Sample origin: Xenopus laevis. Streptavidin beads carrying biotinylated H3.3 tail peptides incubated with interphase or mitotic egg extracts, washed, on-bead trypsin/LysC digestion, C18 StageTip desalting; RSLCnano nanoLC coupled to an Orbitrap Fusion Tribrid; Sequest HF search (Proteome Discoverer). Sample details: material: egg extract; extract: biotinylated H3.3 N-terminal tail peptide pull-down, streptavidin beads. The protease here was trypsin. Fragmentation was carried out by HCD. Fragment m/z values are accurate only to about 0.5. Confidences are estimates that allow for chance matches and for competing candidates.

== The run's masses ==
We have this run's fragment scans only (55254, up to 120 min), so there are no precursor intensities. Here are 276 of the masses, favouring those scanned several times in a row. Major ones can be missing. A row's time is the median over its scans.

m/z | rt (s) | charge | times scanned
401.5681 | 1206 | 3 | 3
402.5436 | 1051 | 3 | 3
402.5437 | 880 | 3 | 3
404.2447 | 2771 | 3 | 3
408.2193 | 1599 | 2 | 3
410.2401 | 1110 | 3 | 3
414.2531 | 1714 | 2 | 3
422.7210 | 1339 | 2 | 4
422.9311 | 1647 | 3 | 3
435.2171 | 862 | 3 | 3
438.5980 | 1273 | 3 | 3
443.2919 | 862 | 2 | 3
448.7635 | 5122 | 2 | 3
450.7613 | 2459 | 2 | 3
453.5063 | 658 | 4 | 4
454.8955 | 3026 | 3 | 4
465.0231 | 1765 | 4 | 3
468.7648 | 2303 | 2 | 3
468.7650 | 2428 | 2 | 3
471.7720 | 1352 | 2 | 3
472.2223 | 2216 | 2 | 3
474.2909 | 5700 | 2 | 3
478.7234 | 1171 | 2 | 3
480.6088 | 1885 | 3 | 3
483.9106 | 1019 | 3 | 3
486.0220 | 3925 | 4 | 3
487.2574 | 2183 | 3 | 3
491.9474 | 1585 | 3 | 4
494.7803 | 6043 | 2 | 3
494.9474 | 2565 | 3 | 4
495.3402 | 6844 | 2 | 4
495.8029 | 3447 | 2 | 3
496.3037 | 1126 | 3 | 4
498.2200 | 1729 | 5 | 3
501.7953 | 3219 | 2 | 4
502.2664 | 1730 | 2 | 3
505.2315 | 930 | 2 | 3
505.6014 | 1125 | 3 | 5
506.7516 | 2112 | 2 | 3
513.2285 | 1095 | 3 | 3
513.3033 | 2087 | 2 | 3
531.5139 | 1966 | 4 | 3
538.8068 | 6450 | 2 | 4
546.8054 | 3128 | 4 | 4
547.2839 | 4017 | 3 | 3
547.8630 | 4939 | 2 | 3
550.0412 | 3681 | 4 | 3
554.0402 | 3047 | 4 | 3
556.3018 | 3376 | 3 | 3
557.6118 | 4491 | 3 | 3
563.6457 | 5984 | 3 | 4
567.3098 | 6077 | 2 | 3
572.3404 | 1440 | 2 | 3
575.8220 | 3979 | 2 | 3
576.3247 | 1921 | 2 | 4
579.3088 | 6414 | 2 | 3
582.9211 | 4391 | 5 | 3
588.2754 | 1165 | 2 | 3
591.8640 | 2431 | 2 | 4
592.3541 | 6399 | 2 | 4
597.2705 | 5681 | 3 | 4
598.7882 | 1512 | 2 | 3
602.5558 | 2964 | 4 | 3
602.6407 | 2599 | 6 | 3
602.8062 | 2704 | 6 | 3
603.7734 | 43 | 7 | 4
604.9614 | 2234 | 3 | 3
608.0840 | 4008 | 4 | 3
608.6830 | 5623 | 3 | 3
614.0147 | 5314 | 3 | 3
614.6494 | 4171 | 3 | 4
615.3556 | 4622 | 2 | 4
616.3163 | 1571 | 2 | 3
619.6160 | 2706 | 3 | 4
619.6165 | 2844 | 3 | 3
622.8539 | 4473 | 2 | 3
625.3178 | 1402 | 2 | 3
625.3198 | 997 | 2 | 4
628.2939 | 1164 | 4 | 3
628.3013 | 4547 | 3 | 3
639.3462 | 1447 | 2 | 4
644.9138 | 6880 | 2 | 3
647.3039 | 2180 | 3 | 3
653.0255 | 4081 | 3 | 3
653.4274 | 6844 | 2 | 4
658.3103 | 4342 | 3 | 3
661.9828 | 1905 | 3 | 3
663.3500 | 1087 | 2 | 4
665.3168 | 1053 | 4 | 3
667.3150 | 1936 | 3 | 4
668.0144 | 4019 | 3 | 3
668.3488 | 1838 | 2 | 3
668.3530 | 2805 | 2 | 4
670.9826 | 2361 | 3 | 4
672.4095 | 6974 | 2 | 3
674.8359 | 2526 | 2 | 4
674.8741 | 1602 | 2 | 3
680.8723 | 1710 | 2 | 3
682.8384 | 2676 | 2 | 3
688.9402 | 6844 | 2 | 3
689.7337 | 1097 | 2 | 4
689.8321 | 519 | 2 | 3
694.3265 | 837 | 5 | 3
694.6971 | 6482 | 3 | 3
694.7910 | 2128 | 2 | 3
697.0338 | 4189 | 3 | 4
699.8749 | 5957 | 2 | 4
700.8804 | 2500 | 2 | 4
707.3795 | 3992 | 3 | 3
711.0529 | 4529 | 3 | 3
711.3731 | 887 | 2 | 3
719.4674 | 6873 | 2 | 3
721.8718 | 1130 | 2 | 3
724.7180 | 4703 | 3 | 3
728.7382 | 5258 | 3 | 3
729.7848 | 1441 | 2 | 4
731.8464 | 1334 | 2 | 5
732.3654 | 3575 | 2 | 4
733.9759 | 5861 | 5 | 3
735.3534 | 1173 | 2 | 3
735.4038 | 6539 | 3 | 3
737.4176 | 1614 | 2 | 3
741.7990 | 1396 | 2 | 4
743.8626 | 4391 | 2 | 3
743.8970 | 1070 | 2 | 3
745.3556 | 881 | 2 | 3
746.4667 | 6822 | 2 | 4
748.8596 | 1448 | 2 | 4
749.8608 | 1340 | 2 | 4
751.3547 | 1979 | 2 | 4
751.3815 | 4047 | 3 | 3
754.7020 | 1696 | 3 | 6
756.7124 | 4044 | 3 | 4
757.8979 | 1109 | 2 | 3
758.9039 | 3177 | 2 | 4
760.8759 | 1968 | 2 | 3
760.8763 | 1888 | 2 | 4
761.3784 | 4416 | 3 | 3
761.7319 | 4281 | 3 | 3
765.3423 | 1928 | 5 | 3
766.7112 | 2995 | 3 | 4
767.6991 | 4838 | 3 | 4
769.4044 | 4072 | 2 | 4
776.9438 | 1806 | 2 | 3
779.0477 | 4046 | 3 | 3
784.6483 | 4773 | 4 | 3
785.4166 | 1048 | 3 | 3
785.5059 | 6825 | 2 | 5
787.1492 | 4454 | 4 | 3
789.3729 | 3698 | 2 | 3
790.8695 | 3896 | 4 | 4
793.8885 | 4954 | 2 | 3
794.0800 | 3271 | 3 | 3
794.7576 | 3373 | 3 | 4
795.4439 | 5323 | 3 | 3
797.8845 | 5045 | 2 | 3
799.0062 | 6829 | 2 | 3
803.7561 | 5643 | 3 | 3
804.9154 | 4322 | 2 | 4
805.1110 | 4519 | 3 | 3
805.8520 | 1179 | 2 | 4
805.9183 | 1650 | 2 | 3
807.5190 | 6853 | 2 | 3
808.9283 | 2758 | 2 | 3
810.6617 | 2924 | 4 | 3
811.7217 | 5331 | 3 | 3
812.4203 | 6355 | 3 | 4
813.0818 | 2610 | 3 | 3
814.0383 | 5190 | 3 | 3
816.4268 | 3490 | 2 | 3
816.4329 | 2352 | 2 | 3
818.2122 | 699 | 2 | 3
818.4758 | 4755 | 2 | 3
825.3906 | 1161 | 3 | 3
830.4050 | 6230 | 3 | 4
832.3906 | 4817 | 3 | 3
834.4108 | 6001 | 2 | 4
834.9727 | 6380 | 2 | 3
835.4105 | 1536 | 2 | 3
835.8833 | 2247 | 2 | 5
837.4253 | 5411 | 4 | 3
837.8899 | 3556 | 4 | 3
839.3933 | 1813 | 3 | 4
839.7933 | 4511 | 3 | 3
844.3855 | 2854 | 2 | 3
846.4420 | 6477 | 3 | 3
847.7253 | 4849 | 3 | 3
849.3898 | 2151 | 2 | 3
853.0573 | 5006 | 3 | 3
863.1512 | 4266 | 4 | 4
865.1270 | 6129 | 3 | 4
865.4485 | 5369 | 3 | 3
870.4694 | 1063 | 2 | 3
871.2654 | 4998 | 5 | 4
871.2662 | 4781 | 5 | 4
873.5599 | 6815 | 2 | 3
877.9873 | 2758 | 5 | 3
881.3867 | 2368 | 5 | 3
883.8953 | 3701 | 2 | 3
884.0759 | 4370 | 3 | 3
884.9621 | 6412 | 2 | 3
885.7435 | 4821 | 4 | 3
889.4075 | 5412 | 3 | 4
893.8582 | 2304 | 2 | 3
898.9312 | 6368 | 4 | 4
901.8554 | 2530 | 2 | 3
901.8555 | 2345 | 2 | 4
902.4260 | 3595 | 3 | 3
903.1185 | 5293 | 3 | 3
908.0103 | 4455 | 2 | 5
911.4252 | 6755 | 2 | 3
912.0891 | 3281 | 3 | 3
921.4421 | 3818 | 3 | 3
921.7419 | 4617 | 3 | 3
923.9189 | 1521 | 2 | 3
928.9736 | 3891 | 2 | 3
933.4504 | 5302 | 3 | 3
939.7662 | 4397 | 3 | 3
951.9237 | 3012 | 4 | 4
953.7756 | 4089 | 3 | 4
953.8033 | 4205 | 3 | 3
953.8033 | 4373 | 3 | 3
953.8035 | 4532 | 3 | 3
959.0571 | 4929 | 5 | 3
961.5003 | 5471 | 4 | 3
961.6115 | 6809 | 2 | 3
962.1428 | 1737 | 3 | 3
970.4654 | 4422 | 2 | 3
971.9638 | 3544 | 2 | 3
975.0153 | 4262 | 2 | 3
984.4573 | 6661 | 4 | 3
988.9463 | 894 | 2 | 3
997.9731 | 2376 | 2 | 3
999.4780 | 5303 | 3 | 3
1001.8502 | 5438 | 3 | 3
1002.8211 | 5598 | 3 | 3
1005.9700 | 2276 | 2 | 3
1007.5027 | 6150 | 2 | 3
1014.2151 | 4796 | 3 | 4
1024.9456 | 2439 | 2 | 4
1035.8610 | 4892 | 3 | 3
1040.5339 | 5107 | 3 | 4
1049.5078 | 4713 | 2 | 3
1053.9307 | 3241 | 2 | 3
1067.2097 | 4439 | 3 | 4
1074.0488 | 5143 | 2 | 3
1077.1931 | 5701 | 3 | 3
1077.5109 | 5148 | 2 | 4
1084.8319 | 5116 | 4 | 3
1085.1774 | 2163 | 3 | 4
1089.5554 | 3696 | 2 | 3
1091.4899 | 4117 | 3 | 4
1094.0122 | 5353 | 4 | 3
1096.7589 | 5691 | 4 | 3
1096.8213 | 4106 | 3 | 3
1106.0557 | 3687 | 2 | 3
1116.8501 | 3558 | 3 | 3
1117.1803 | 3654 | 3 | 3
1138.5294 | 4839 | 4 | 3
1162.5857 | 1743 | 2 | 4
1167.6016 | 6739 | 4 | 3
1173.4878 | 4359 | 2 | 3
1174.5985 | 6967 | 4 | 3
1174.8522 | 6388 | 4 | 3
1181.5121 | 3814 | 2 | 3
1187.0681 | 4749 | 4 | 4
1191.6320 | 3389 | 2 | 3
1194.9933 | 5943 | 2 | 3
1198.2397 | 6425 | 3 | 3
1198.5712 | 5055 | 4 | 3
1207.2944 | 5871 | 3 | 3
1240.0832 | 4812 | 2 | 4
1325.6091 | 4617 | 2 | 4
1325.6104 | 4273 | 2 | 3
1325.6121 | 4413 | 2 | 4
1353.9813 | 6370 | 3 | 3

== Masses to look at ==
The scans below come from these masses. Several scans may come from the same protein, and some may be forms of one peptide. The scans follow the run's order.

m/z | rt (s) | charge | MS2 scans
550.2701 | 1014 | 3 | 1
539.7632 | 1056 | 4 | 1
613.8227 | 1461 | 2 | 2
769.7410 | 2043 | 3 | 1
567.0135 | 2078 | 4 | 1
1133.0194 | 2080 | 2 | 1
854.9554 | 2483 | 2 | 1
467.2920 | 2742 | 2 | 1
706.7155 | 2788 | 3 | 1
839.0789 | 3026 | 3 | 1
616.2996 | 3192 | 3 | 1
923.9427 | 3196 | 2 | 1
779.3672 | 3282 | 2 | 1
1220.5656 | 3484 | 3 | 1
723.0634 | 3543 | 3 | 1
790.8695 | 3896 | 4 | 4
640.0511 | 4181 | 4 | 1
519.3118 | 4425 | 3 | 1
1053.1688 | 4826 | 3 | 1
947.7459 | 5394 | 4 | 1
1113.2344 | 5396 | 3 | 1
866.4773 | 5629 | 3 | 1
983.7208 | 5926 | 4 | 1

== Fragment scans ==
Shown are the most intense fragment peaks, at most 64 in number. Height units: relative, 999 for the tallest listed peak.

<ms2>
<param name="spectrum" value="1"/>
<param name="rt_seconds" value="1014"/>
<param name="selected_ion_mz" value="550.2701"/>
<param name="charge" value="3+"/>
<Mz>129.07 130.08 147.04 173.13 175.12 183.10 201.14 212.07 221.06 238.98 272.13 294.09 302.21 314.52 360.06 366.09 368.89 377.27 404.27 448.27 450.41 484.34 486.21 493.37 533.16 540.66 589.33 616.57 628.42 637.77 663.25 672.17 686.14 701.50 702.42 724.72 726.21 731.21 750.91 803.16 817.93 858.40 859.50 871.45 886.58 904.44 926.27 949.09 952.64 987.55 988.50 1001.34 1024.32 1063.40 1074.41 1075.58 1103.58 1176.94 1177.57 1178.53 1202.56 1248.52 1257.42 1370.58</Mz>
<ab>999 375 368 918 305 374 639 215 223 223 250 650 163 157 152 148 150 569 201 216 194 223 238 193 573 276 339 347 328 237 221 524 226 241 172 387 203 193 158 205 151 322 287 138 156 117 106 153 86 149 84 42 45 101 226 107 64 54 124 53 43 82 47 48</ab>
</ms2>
Proposed sequence: SLAEACSEGDVNAVRK
Estimated probability: 99%
From: Ankyrin repeat domain-containing protein 17 (LOC108704484, A0A8J1M1Q9)
Marked peaks:
y1-H2O: 129.07
a2: 173.13
y5++: 294.09
b2: 201.14
y14++: 724.72
b2-H2O: 183.10
y1: 147.04
y11++: 589.33
y8: 858.40
b3: 272.13
y10: 1074.41
y6: 686.14
y9: 987.55
y11: 1177.57
y10 isotope: 1075.58
y9 isotope: 988.50
y12: 1248.52
y11 isotope: 1178.53

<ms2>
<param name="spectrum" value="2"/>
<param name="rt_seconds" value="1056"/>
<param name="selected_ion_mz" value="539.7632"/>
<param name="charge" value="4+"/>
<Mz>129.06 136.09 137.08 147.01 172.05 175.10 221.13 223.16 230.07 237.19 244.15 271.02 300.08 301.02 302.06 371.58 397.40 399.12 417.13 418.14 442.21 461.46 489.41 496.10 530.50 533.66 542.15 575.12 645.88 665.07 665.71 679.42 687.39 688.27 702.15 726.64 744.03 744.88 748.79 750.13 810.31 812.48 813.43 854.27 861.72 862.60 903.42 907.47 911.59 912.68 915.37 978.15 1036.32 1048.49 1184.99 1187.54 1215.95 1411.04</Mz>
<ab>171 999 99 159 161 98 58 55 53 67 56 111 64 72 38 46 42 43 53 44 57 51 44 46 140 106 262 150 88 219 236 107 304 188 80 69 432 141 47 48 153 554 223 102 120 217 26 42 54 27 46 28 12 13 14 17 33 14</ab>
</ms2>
Proposed sequence: no peptide assigned

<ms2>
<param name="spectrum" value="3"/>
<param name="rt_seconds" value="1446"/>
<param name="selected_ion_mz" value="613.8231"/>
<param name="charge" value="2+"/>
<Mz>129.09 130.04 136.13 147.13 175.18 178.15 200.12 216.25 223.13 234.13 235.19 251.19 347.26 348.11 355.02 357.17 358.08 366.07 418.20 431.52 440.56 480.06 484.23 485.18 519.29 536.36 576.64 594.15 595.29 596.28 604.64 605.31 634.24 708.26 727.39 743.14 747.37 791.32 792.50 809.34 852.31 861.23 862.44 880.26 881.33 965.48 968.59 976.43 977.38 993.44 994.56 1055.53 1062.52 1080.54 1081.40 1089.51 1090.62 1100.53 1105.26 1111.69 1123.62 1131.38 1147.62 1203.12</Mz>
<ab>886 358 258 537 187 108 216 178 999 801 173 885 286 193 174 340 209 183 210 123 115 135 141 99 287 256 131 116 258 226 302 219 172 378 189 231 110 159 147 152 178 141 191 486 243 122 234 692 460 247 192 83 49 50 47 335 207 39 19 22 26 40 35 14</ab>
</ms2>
Proposed sequence: HLDNLDTALSK
Estimated probability: 99%
From: Globin domain-containing protein (XELAEV_18045095mg, A0A974BZX8)
Marked peaks:
a2: 223.13
y1-H2O: 129.09
b2: 251.19
y2: 234.13
y9: 976.43
y1: 147.13
b8: 880.26
y9 isotope: 977.38
b6: 708.26
y10: 1089.51
precursor-H2O++: 604.64
y5: 519.29
y3: 347.26
y10-H2O++: 536.36
b9: 993.44
b8 isotope: 881.33
y4: 418.20
y10 isotope: 1090.62
b9 isotope: 994.56
b8-H2O: 862.44
b3: 366.07
y6: 634.24
b7-H2O: 791.32
b7: 809.34
b4: 480.06
a9: 965.48
y7: 747.37
b10: 1080.54
b10-H2O: 1062.52

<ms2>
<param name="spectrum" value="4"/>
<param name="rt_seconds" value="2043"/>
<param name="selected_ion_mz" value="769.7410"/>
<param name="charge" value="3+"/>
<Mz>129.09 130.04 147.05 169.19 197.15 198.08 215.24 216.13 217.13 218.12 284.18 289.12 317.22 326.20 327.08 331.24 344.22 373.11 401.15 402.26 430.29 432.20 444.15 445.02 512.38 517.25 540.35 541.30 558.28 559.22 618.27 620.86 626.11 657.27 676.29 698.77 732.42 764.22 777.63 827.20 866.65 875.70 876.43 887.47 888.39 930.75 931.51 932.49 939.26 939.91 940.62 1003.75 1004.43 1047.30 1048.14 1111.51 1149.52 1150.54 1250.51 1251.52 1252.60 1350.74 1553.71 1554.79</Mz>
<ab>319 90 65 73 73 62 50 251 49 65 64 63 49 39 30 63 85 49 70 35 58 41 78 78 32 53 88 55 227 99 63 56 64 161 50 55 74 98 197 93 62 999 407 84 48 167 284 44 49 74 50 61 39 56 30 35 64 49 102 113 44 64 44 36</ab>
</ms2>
Proposed sequence: LTSKQPVGFVTFDNRAGAEAAK
Estimated probability: 99%
From: RNA-binding protein with multiple splicing 2 (rbpms2, Q9YGP5)
Marked peaks:
y17++: 875.70
y1-H2O: 129.09
b4++: 216.13
b5: 558.28
y15++: 777.63
y12: 1250.51
b5 isotope: 559.22
y16++: 827.20
b5-H2O: 540.35
y9: 887.47
b2-H2O: 197.15
y4-NH3: 401.15
y1: 147.05
y2: 218.12
y11: 1149.52
b3-H2O: 284.18
y12++: 626.11
y3: 289.12
y19++: 1003.75
b4: 430.29
y20++: 1047.30
b2: 215.24
b9-H2O: 940.62
y11 isotope: 1150.54
y9 isotope: 888.39
y15: 1553.71
y15 isotope: 1554.79

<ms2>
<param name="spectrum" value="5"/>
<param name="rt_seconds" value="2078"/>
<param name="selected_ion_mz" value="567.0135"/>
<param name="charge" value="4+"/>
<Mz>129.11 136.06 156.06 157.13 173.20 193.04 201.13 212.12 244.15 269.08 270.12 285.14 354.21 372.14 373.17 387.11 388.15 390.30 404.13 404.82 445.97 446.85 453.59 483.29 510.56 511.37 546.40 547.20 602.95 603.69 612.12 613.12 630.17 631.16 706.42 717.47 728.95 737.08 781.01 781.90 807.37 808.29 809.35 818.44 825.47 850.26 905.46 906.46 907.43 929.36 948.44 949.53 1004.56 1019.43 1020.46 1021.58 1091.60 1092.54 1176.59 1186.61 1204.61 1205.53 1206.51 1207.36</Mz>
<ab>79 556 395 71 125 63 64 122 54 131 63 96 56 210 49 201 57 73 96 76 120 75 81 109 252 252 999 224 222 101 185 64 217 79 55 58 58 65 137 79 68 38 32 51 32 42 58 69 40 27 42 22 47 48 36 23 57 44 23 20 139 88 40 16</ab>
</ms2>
Proposed sequence: SLFHNAHVNALPNGYEESEH
Estimated probability: 99%
From: Cytochrome c oxidase subunit (cox6a1.L, Q4FZP3)
Marked peaks:
b10++: 546.40
imm. Y: 136.06
y1: 156.06
b9++: 510.56
b11++: 602.95
y5: 630.17
y3: 372.14
y5-H2O: 612.12
b11: 1204.61
a2: 173.20
b7++: 404.13
y2: 285.14
b11 isotope: 1205.53
b8++: 453.59
y5 isotope: 631.16
b8: 906.46
b7: 807.37
b14++: 737.08
b2: 201.13
y5-H2O isotope: 613.12
b10: 1091.60
y3-H2O: 354.21
b15++: 818.44
y3 isotope: 373.17
b10 isotope: 1092.54
y7: 850.26
b8 isotope: 907.43
b7 isotope: 808.29
b11-H2O: 1186.61

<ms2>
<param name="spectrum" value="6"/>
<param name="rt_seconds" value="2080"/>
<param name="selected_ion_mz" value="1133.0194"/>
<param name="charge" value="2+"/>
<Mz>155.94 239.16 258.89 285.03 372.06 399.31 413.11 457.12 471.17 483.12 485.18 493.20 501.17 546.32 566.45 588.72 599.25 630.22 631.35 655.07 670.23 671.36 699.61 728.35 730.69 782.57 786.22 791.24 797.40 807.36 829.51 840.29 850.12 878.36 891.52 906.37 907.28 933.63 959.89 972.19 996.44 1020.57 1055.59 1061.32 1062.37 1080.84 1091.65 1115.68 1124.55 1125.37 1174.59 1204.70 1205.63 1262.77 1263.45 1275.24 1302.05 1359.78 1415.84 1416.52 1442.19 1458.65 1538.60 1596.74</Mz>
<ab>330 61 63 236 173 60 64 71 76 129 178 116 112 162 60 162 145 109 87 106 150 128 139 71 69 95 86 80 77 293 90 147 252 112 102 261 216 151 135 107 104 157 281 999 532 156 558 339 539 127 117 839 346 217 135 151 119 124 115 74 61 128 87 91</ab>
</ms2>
The same neutral mass as scan 5, at another charge and at about the same time. The peaks in common include scan 5's b10, b10++, b11, y1, y2, y3, y5 and y7.
Proposed sequence: SLFHNAHVNALPNGYEESEH
Estimated probability: 99%
From: Cytochrome c oxidase subunit (cox6a1.L, Q4FZP3)
Marked peaks:
y9: 1061.32
b11: 1204.70
b10: 1091.65
y9 isotope: 1062.37
b11 isotope: 1205.63
y1: 155.94
b7: 807.36
b19++: 1055.59
b8: 906.37
y7: 850.12
y2: 285.03
b4: 485.18
y3: 372.06
b10++: 546.32
b9: 1020.57
b6: 670.23
b5: 599.25
y17++: 959.89
y4-H2O: 483.12
y13: 1458.65
y4: 501.17
a8: 878.36
y5: 630.22
a4: 457.12

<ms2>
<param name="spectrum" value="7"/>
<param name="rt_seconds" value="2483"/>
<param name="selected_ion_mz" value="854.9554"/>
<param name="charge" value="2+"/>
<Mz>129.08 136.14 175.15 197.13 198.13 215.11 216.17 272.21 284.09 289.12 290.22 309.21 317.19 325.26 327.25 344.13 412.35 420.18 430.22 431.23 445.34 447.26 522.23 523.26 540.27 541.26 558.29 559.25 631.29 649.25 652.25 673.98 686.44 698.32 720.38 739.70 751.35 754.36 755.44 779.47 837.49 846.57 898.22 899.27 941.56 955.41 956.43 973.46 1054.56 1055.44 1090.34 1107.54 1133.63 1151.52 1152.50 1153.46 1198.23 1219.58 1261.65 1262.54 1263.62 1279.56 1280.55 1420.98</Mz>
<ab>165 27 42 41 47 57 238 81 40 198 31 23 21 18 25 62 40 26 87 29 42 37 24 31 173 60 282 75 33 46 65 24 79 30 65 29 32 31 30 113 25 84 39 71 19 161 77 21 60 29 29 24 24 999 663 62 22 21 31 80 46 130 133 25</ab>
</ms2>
Against scan 4, the neutral mass is about 598.30 Da lighter. The peaks in common include scan 4's b2, b4 and b5. Moved by the same mass: scan 4's y9 to 289.12 (y2 here), y12 to 652.25 (y5 here), y15 to 955.41 (y8 here).
Proposed sequence: LTSKQPVGFVTFDNR
Estimated probability: 99%
From: RNA-binding protein with multiple splicing 2 (rbpms2, Q9YGP5)
Marked peaks:
y10: 1151.52
y10 isotope: 1152.50
b5: 558.29
y2: 289.12
b5-H2O: 540.27
y8: 955.41
y11: 1279.56
b4: 430.22
y2-NH3: 272.21
y11-NH3: 1262.54
y8 isotope: 956.43
b5 isotope: 559.25
y5: 652.25
y9: 1054.56
b2: 215.11
y11-NH3 isotope: 1263.62
y1: 175.15
b2-H2O: 197.13
b3-H2O: 284.09
b4-H2O: 412.35
y6: 751.35
y11-H2O: 1261.65
b7: 754.36
b4 isotope: 431.23
y9 isotope: 1055.44
y10-H2O: 1133.63
b9-NH3: 941.56

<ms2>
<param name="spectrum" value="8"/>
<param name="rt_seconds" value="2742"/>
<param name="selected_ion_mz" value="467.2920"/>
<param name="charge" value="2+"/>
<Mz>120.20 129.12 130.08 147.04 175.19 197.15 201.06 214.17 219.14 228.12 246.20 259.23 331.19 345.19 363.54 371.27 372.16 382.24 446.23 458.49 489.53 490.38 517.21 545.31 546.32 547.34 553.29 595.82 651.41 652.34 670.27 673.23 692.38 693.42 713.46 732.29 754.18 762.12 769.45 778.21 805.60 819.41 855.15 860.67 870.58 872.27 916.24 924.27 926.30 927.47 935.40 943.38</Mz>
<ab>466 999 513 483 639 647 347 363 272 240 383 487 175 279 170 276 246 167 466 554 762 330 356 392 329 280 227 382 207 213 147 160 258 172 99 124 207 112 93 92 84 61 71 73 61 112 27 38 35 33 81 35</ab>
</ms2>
Proposed sequence: QLFVTVVK
Estimated probability: 99%
From: Ankyrin repeat domain-containing protein 17 (LOC108704484, A0A8J1M1Q9)
Marked peaks:
y1-H2O: 129.12
precursor-H2O++: 458.49
y1: 147.04
imm. F: 120.20
y4: 446.23
y5: 545.31
y2: 246.20
a2: 214.17
y3: 345.19
b3-H2O: 371.27
y6: 692.38
y2-H2O: 228.12
b6-H2O: 670.27
b7-H2O: 769.45
y7: 805.60

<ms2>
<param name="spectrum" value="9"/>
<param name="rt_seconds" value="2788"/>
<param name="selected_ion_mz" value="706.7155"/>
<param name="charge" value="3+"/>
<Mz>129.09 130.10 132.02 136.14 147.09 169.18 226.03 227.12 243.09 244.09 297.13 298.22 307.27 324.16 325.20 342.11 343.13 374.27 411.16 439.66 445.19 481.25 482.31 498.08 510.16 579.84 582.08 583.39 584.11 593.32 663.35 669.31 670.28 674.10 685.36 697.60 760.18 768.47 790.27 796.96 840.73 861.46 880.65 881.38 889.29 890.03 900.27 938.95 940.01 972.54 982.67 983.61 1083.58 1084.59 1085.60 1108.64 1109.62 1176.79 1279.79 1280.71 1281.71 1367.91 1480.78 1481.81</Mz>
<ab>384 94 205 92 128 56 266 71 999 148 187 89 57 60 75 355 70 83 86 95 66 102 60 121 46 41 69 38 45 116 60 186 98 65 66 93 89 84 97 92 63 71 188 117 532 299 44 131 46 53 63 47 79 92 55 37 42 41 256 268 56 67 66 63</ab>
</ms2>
Proposed sequence: NQVPAQNSPVTTLVSHANIK
Estimated probability: 99%
From: Ankyrin repeat domain-containing protein 17 (LOC108704484, A0A8J1M1Q9)
Marked peaks:
b2: 243.09
y17++: 889.29
y1-H2O: 129.09
b3: 342.11
b2-NH3: 226.03
y12: 1279.79
y6: 669.31
y18++: 938.95
y1: 147.09
y8: 881.38
y17+++: 593.32
y6 isotope: 670.28
a4 or b8-H2O++: 411.16
y7: 768.47
y3: 374.27
y10: 1083.58
b3-NH3: 325.20
y14: 1480.78
y4: 445.19
y9: 982.67
y16++: 840.73
y14 isotope: 1481.81
b3-H2O: 324.16
y9 isotope: 983.61
b5: 510.16

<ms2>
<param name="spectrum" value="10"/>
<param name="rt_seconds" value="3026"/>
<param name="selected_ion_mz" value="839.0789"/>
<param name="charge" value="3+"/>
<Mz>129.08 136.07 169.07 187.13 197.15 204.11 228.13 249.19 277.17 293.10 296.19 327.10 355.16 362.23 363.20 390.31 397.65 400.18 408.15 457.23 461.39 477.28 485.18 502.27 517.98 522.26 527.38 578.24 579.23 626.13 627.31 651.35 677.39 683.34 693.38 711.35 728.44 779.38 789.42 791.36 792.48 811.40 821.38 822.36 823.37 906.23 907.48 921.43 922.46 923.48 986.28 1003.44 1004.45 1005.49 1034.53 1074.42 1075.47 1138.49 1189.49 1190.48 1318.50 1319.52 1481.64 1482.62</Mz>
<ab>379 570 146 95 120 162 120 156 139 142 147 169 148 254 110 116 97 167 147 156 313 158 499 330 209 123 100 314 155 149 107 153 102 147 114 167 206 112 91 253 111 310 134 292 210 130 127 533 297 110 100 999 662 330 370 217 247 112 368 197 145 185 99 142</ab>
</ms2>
Proposed sequence: AAKEPEPVVLYEDAPDNVTSADGK
Estimated probability: 99%
From: exodeoxyribonuclease III (XELAEV_18010314mg, A0A974I1U5)
Marked peaks:
y10: 1003.44
y10 isotope: 1004.45
imm. Y: 136.07
b9: 921.43
y1-H2O: 129.08
b10: 1034.53
y12: 1189.49
y10++: 502.27
y6: 578.24
b9++: 461.39
b9 isotope: 922.46
b8: 822.36
b7++: 362.23
y8: 791.36
y11: 1074.42
b10++: 517.98
y12 isotope: 1190.48
b4: 400.18
y2: 204.11
y5: 477.28
b5++: 249.19
y6 isotope: 579.23
b6: 626.13
y13: 1318.50
y9: 906.23
y8 isotope: 792.48
y7: 677.39
y14: 1481.64

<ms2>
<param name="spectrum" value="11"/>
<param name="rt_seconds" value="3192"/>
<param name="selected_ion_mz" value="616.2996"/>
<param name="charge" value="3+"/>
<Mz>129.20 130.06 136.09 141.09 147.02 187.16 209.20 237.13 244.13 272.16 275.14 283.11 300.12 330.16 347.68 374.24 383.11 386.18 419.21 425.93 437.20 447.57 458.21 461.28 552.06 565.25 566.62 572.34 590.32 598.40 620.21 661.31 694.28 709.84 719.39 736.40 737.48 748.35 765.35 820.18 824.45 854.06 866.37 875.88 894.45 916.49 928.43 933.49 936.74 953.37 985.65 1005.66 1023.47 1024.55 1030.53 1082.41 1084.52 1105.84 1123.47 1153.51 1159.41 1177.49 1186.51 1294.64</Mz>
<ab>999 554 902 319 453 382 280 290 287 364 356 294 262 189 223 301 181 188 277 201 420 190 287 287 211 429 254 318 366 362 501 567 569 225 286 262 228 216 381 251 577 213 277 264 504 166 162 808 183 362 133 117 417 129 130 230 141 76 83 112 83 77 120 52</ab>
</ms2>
Proposed sequence: HVSIQEAEEYAESVGAK
Estimated probability: 99%
From: Ras-related protein Rab-21 (rab21.L, Q6PA09)
Marked peaks:
imm. Y: 136.09
y8: 824.45
b6: 694.28
y7: 661.31
b8: 894.45
b11-H2O++: 620.21
y1: 147.02
b5: 565.25
b4: 437.20
b9: 1023.47
b7: 765.35
y6: 590.32
y9: 953.37
y3: 275.14
y4: 374.24
b5++: 283.11
b2: 237.13
y5: 461.28
a2: 209.20
b4-H2O: 419.21
y10: 1082.41
b6++: 347.68
b7-NH3: 748.35
b8++: 447.57
b7++: 383.11
b9 isotope: 1024.55
b10: 1186.51
y11: 1153.51

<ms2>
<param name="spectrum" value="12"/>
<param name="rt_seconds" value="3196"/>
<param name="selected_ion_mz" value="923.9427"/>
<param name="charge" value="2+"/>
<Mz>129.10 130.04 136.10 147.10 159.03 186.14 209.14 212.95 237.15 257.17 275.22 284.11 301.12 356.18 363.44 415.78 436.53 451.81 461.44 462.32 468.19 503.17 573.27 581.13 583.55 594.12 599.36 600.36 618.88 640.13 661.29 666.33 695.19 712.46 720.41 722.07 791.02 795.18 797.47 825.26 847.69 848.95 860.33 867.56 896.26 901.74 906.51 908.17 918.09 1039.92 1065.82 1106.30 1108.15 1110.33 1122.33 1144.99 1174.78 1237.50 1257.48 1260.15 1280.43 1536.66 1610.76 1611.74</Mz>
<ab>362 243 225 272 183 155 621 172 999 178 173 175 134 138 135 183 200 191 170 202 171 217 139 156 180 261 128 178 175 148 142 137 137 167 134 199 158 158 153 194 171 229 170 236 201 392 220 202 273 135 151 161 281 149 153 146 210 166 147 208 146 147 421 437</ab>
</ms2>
Same neutral mass as scan 11, at another charge and at about the same time. Shared peaks include scan 11's b2, y1, y3, y5 and y7.
Proposed sequence: HVSIQEAEEYAESVGAK
Estimated probability: 90%
From: Ras-related protein Rab-21 (rab21.L, Q6PA09)
Marked peaks:
b2: 237.15
a2: 209.14
y15 isotope: 1611.74
y15: 1610.76
y1-H2O: 129.10
y1: 147.10
imm. Y: 136.10
y3-H2O: 257.17
y3: 275.22
y5: 461.44
b11: 1257.48
y7: 661.29
y6-NH3: 573.27
y4-H2O: 356.18
a6: 666.33

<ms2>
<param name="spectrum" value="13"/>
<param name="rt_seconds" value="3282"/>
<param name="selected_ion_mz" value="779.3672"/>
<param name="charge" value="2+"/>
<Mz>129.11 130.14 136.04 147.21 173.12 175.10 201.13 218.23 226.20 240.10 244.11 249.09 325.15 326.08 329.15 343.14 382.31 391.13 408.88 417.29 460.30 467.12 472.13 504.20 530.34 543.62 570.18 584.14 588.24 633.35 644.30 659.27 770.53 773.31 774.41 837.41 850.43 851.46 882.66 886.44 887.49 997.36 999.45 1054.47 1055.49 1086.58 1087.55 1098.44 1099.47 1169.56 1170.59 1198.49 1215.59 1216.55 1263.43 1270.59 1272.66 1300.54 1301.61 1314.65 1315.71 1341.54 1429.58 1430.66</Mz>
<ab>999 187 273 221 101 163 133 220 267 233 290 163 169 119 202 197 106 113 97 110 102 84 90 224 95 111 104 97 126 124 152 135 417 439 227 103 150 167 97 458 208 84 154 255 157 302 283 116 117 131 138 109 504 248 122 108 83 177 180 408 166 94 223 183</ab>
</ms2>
Proposed sequence: KEMDGFFDQLEAK
Estimated probability: 99%
From: DnaJ homolog subfamily C member 9 (XELAEV_18034826mg, A0A974CEM3)
Marked peaks:
y1-H2O: 129.11
precursor-H2O++: 770.53
y9: 1054.47
b2-H2O: 240.10
b4: 504.20
y12: 1429.58
y1: 147.21
y2: 218.23
y3-H2O: 329.15
y12 isotope: 1430.66
y11 isotope: 1301.61
y11: 1300.54
y9 isotope: 1055.49
y7: 850.43
y2-NH3: 201.13
y10: 1169.56
y5: 588.24
b9: 1098.44
b7-H2O: 837.41
y4: 460.30
y8: 997.36

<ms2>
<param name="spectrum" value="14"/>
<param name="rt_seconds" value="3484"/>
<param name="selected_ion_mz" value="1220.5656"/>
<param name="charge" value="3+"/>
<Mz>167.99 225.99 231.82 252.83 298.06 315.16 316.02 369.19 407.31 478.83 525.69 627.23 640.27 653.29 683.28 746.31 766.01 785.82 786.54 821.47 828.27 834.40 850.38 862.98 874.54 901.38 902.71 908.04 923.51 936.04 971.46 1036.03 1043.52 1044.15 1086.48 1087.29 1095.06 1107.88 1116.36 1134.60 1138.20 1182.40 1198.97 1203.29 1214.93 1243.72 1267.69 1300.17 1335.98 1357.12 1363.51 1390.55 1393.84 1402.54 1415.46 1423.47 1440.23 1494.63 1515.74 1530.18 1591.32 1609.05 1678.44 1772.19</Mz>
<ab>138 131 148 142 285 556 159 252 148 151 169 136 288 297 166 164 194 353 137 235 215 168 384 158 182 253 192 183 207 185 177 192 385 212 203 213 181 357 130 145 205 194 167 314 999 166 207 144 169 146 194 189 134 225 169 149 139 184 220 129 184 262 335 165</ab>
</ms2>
Proposed sequence: QGEESGSAQDTENLEGETVEFQEDKTPAPLQPAK
Estimated probability: 90%
From: Protein LYRIC isoform X1 (mtdh.L, A0A1L8FZL5)
Marked peaks:
precursor-H2O+++: 1214.93
y3 or b3: 315.16
y19++: 1043.52
y15++: 850.38
y20++: 1107.88
y14++: 785.82
y6: 653.29
b3-NH3 or y3-NH3: 298.06
y30++ or b30++: 1609.05
y8: 821.47
y29+++: 1044.15
y24++: 1335.98
b8: 746.31
b2-H2O: 167.99
y25++: 1393.84

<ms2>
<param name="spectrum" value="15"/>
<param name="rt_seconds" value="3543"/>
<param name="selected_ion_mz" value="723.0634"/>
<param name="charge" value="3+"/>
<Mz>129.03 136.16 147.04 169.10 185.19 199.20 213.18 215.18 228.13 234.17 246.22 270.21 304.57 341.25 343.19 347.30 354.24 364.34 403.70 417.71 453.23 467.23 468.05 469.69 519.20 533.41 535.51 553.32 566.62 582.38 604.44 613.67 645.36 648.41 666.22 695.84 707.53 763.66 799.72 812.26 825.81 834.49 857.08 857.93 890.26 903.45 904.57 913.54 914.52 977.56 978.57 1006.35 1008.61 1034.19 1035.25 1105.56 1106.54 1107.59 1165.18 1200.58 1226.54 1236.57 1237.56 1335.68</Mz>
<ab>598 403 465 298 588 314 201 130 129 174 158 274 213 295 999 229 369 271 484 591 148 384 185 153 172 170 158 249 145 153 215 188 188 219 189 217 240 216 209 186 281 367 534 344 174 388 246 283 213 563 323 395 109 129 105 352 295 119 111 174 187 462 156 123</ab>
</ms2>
Proposed sequence: VLGAIGEATKHLDNLDTALSK picked at isotope +1
Estimated probability: 99%
From: Globin domain-containing protein (XELAEV_18045095mg, A0A974BZX8)
Marked peaks:
y1-H2O: 129.03
a2: 185.19
y19++: 977.56
y16++: 857.08
y1: 147.04
b4: 341.25
y17++: 913.54
b3: 270.21
y3: 347.30
b2: 213.18
y11++: 613.67
y11: 1226.54
y2: 234.17
y5: 519.20
y20++: 1034.19

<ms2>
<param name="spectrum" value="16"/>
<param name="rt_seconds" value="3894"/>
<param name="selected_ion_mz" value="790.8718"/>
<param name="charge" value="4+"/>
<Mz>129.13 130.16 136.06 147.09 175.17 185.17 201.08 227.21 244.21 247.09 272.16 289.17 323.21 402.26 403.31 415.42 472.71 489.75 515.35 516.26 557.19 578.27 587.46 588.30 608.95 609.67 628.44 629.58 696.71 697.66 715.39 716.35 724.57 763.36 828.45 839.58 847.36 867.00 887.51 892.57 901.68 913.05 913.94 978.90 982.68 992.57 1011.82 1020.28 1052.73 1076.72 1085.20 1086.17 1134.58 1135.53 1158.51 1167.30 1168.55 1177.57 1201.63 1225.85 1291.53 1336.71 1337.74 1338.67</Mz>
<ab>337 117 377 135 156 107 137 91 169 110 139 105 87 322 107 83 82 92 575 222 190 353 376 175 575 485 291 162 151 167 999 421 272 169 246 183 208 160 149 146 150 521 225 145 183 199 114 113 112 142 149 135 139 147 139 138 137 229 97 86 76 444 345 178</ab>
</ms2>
Proposed sequence: no reliable match

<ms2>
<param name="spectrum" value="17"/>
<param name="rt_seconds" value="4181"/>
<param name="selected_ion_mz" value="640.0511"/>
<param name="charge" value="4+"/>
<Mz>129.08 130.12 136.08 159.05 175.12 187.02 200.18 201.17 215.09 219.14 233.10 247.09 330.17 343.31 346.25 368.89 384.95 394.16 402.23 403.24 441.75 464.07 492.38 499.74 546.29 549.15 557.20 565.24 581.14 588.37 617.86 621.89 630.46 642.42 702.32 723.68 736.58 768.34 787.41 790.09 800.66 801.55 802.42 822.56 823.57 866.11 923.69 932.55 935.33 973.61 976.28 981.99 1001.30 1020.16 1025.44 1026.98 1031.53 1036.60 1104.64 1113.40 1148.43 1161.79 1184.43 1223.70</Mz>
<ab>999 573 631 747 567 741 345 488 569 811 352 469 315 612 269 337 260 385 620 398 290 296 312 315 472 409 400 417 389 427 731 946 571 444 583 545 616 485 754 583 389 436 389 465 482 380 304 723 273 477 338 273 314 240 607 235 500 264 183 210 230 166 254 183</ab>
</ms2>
Proposed sequence: SMEYSEVSATFTHLADTHFVQR picked at isotope +1
Estimated probability: 99%
From: DNA-directed RNA polymerase III subunit RPC3 (polr3c.S, Q6DJJ8)
Marked peaks:
b2: 219.14
y6: 787.41
imm. Y: 136.08
y3: 402.23
y12++: 736.58
y1: 175.12
y8: 973.61
y14++: 822.56
y15++: 866.11
y10: 1223.70

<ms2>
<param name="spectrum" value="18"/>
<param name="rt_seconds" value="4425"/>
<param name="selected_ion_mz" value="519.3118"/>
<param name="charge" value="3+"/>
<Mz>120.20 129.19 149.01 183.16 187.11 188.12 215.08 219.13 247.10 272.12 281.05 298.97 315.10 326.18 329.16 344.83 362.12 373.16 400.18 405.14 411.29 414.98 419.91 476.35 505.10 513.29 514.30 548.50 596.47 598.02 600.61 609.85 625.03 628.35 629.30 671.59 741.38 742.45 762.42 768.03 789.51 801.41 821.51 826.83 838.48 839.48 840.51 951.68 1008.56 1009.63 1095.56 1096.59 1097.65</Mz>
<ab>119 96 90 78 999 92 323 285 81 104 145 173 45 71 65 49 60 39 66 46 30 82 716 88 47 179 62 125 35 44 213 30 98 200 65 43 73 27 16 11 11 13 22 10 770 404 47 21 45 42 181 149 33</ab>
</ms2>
Proposed sequence: TLFVSGLPIDIKPR
Estimated probability: 90%
Could also be: TLFVSGLPLDIKPR (5%)
From: RNA-binding protein with multiple splicing 2 (rbpms2, Q9YGP5)
Marked peaks for the first candidate:
a2: 187.11
y7: 838.48
y7++: 419.91
y7 isotope: 839.48
b2: 215.08
y5: 628.35
y10: 1095.56
y4: 513.29
y10 isotope: 1096.59
y10++: 548.50
imm. F: 120.20
y2: 272.12
y8++: 476.35
y6: 741.38
y3: 400.18
y5 isotope: 629.30
y4 isotope: 514.30
b3: 362.12
y9: 1008.56
y11++: 598.02
y12++: 671.59
y6 isotope: 742.45
y7-NH3: 821.51
y8: 951.68

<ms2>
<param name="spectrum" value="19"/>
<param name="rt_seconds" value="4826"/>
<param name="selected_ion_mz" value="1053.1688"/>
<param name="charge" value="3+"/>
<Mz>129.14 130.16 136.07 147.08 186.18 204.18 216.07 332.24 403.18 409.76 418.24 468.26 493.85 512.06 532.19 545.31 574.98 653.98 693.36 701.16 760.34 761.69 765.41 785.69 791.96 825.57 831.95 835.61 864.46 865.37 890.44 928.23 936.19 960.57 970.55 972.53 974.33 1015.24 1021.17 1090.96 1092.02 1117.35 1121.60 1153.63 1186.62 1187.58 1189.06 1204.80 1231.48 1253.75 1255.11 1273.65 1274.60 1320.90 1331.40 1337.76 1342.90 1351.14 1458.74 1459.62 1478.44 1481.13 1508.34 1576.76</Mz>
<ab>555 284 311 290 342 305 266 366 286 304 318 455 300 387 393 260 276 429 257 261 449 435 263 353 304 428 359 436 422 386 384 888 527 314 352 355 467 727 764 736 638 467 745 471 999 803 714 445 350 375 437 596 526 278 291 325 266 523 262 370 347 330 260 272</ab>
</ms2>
Proposed sequence: SSGHVPDVQDVQGYISSQSPESIVEEAQGK
Estimated probability: 99%
From: Ankyrin repeat domain-containing protein 17 (LOC108704484, A0A8J1M1Q9)
Marked peaks:
y11: 1186.62
y11 isotope: 1187.58
b11: 1121.60
y12: 1273.65
y1-H2O: 129.14
y12 isotope: 1274.60
b5: 468.26
y7: 760.34
b16++: 835.61
b13++: 653.98
y5: 532.19
b9-NH3: 890.44
y3: 332.24
y2-H2O: 186.18
y9: 960.57
imm. Y: 136.07
y2: 204.18
b15++: 791.96
y1 or a2: 147.08
y4: 403.18
y10++: 545.31

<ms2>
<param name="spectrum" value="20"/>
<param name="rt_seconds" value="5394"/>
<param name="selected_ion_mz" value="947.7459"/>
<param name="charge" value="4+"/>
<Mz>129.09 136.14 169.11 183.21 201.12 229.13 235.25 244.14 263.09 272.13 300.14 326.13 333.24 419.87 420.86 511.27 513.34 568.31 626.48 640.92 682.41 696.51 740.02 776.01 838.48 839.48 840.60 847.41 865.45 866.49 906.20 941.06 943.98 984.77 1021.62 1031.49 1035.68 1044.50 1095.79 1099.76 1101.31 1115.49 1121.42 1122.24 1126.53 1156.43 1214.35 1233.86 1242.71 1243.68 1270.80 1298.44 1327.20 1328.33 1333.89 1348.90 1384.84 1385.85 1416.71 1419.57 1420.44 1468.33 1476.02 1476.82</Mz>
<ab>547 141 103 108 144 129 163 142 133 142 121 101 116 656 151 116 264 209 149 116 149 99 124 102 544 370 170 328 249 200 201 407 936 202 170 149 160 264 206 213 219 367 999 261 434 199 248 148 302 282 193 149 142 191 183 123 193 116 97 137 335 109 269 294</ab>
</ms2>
Against scan 18, this peptide measures about 2232.04 Da heavier. Shared peaks include that scan's y2, y4, y7, y7++ and y10.
Proposed sequence: [+42.0106]-SGLKPETEHNNNNIEEEVRTLFVSGLPIDIKPR
Estimated probability: 99%
From: a variant or close relative of RNA-binding protein with multiple splicing 2 (rbpms2, Q9YGP5)
Marked peaks:
y7++: 419.87
y7: 838.48
y7 isotope: 839.48
y22+++: 847.41
b26++: 1476.02
y4: 513.34
y19++: 1099.76
b10++: 568.31
y10: 1095.79
y16++: 906.20
y20++: 1156.43
b9: 1021.62
b12++: 682.41
y23++: 1327.20
y2: 272.13
b25++: 1419.57
b5++: 263.09
b3: 300.14
b9++: 511.27
b2-H2O: 169.11

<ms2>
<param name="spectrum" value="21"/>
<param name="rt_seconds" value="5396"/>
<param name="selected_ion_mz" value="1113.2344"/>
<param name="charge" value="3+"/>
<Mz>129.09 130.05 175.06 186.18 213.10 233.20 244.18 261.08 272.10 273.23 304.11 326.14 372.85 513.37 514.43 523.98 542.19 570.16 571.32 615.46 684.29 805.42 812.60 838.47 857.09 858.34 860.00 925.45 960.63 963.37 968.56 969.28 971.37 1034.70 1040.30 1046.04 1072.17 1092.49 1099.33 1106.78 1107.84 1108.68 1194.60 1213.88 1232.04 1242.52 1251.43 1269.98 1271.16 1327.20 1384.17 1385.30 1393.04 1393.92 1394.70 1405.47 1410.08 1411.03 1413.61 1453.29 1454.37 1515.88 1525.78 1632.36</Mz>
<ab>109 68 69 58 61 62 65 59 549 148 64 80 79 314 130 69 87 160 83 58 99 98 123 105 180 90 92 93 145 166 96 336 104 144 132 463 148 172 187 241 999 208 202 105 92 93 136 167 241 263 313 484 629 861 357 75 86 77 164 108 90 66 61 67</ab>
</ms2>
Proposed sequence: SDTEHNNNNIEEEVRTLFVSGLPIDIKPR picked at isotope +1
Estimated probability: 90%
From: RNA-binding protein with multiple splicing 2 (rbpms2, Q9YGP5)
Marked peaks:
y2: 272.10
y27+++: 1046.04
y25+++: 969.28
y4: 513.37
y24++: 1384.17
y23++: 1327.20
y11: 1194.60
y19++: 1099.33
y22++: 1269.98
b5: 570.16
b18++: 1072.17
b11-NH3: 1251.43
y4 isotope: 514.43
y7: 838.47
b6: 684.29
a5: 542.19
b3: 304.11

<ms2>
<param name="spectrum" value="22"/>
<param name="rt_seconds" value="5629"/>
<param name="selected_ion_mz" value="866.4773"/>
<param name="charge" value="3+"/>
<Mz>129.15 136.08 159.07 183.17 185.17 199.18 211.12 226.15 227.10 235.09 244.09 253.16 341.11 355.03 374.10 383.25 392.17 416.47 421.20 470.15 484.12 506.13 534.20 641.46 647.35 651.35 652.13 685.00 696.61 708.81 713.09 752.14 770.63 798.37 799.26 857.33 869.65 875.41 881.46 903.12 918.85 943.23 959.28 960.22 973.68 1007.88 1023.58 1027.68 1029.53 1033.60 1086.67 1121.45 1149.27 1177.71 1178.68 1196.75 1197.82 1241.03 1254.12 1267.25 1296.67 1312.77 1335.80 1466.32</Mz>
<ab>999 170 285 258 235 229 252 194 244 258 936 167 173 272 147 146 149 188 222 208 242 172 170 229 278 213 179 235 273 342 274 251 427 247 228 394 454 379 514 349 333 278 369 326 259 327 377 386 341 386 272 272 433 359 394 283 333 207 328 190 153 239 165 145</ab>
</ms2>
Proposed sequence: [-17.0265]-QATHLINALIKDPDKEIDELIPK
Estimated probability: 99%
From: Ankyrin repeat domain-containing protein 17 (LOC108704484, A0A8J1M1Q9)
Marked peaks:
y1-H2O: 129.15
y2: 244.09
y13++: 770.63
b21++: 1177.71
y16++: 918.85
b6: 647.35
b20++: 1121.45
b2: 183.17
b4++: 211.12
y2-NH3: 227.10
b4: 421.20
b12++ or y17+++: 651.35
y4: 470.15
y2-H2O: 226.15
b5: 534.20
y11: 1296.67

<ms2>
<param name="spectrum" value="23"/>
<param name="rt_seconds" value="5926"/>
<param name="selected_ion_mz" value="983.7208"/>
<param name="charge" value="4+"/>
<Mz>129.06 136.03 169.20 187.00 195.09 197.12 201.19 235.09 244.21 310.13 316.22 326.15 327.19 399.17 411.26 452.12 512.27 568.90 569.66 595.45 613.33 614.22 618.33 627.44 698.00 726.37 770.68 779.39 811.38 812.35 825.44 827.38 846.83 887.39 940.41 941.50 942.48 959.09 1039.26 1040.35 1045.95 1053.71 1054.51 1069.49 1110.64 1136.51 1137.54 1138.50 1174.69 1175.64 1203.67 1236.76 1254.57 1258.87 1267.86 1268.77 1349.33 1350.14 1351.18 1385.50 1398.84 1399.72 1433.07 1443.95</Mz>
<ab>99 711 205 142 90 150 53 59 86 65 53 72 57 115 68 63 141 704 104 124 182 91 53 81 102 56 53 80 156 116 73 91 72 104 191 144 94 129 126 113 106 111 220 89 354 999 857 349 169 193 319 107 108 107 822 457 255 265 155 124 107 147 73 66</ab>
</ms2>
Proposed sequence: GHGFITPEDGGPDIFLHISDIEGEYVPVEGDEVTYK
Estimated probability: 99%
From: calcium regulated Heat Stable protein 1 S homeolog isoform X1 (carhsp1.S, A0A1L8EQ60)
Marked peaks:
y10: 1136.51
y10 isotope: 1137.54
b24++: 1267.86
imm. Y: 136.03
y10++: 568.90
b25++: 1349.33
y8: 940.41
b6: 613.33
b22++: 1174.69
y7: 811.38
y8 isotope: 941.50
b5: 512.27
b4: 399.17
b20++: 1053.71
b24-H2O++: 1258.87
b26++: 1398.84
y1-H2O: 129.06
b16++: 827.38
b6 isotope: 614.22
b2: 195.09
y25++: 1433.07
y3: 411.26
y2: 310.13
b3-NH3: 235.09
y11++: 618.33

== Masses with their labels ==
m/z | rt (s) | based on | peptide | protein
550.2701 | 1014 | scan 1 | SLAEACSEGDVNAVRK | Ankyrin repeat domain-containing protein 17 (A0A8J1M1Q9)
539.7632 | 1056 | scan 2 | unknown | -
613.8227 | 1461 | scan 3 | HLDNLDTALSK | Globin domain-containing protein (A0A974BZX8)
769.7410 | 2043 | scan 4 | LTSKQPVGFVTFDNRAGAEAAK | rbpms2
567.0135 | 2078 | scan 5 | SLFHNAHVNALPNGYEESEH | cox6a1.L
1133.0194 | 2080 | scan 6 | SLFHNAHVNALPNGYEESEH | cox6a1.L
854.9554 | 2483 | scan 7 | LTSKQPVGFVTFDNR | rbpms2
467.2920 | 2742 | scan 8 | QLFVTVVK | Ankyrin repeat domain-containing protein 17 (A0A8J1M1Q9)
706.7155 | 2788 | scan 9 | NQVPAQNSPVTTLVSHANIK | Ankyrin repeat domain-containing protein 17 (A0A8J1M1Q9)
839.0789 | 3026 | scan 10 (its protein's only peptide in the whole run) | AAKEPEPVVLYEDAPDNVTSADGK | exodeoxyribonuclease III (A0A974I1U5) (rests on one peptide)
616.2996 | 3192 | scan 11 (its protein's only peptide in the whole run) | HVSIQEAEEYAESVGAK | rab21.L (rests on one peptide)
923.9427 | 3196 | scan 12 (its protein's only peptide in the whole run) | HVSIQEAEEYAESVGAK | rab21.L (rests on one peptide)
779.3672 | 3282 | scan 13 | KEMDGFFDQLEAK | DnaJ homolog subfamily C member 9 (A0A974CEM3)
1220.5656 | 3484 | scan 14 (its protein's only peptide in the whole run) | QGEESGSAQDTENLEGETVEFQEDKTPAPLQPAK | mtdh.L (rests on one peptide)
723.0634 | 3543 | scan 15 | VLGAIGEATKHLDNLDTALSK picked at isotope +1 | Globin domain-containing protein (A0A974BZX8)
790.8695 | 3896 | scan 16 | unknown | -
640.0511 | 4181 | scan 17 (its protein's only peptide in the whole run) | SMEYSEVSATFTHLADTHFVQR picked at isotope +1 | polr3c.S (rests on one peptide)
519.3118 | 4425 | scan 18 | TLFVSGLPIDIKPR | rbpms2
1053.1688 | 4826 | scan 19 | SSGHVPDVQDVQGYISSQSPESIVEEAQGK | Ankyrin repeat domain-containing protein 17 (A0A8J1M1Q9)
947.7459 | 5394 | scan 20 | [+42.0106]-SGLKPETEHNNNNIEEEVRTLFVSGLPIDIKPR | a variant or close relative of rbpms2
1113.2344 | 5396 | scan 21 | SDTEHNNNNIEEEVRTLFVSGLPIDIKPR picked at isotope +1 | rbpms2
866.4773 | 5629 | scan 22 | [-17.0265]-QATHLINALIKDPDKEIDELIPK | Ankyrin repeat domain-containing protein 17 (A0A8J1M1Q9)
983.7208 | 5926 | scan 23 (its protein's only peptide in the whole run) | GHGFITPEDGGPDIFLHISDIEGEYVPVEGDEVTYK | carhsp1.S (rests on one peptide)

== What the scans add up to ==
- Scans 1, 8, 9, 19 and 22: 5 peptides of Ankyrin repeat domain-containing protein 17 (LOC108704484, A0A8J1M1Q9). These scans cover residues 234-249, 781-810, 1777-1799, 1990-1997 and 2190-2209 of its 2599 residues.
- Scans 3 and 15: 2 peptides of Globin domain-containing protein (XELAEV_18045095mg, A0A974BZX8). These scans cover residues 60-80 of its 139 residues.
- Scans 4, 7, 18, 20 and 21: 5 peptides of RNA-binding protein with multiple splicing 2 (rbpms2, Q9YGP5) or of its close relatives.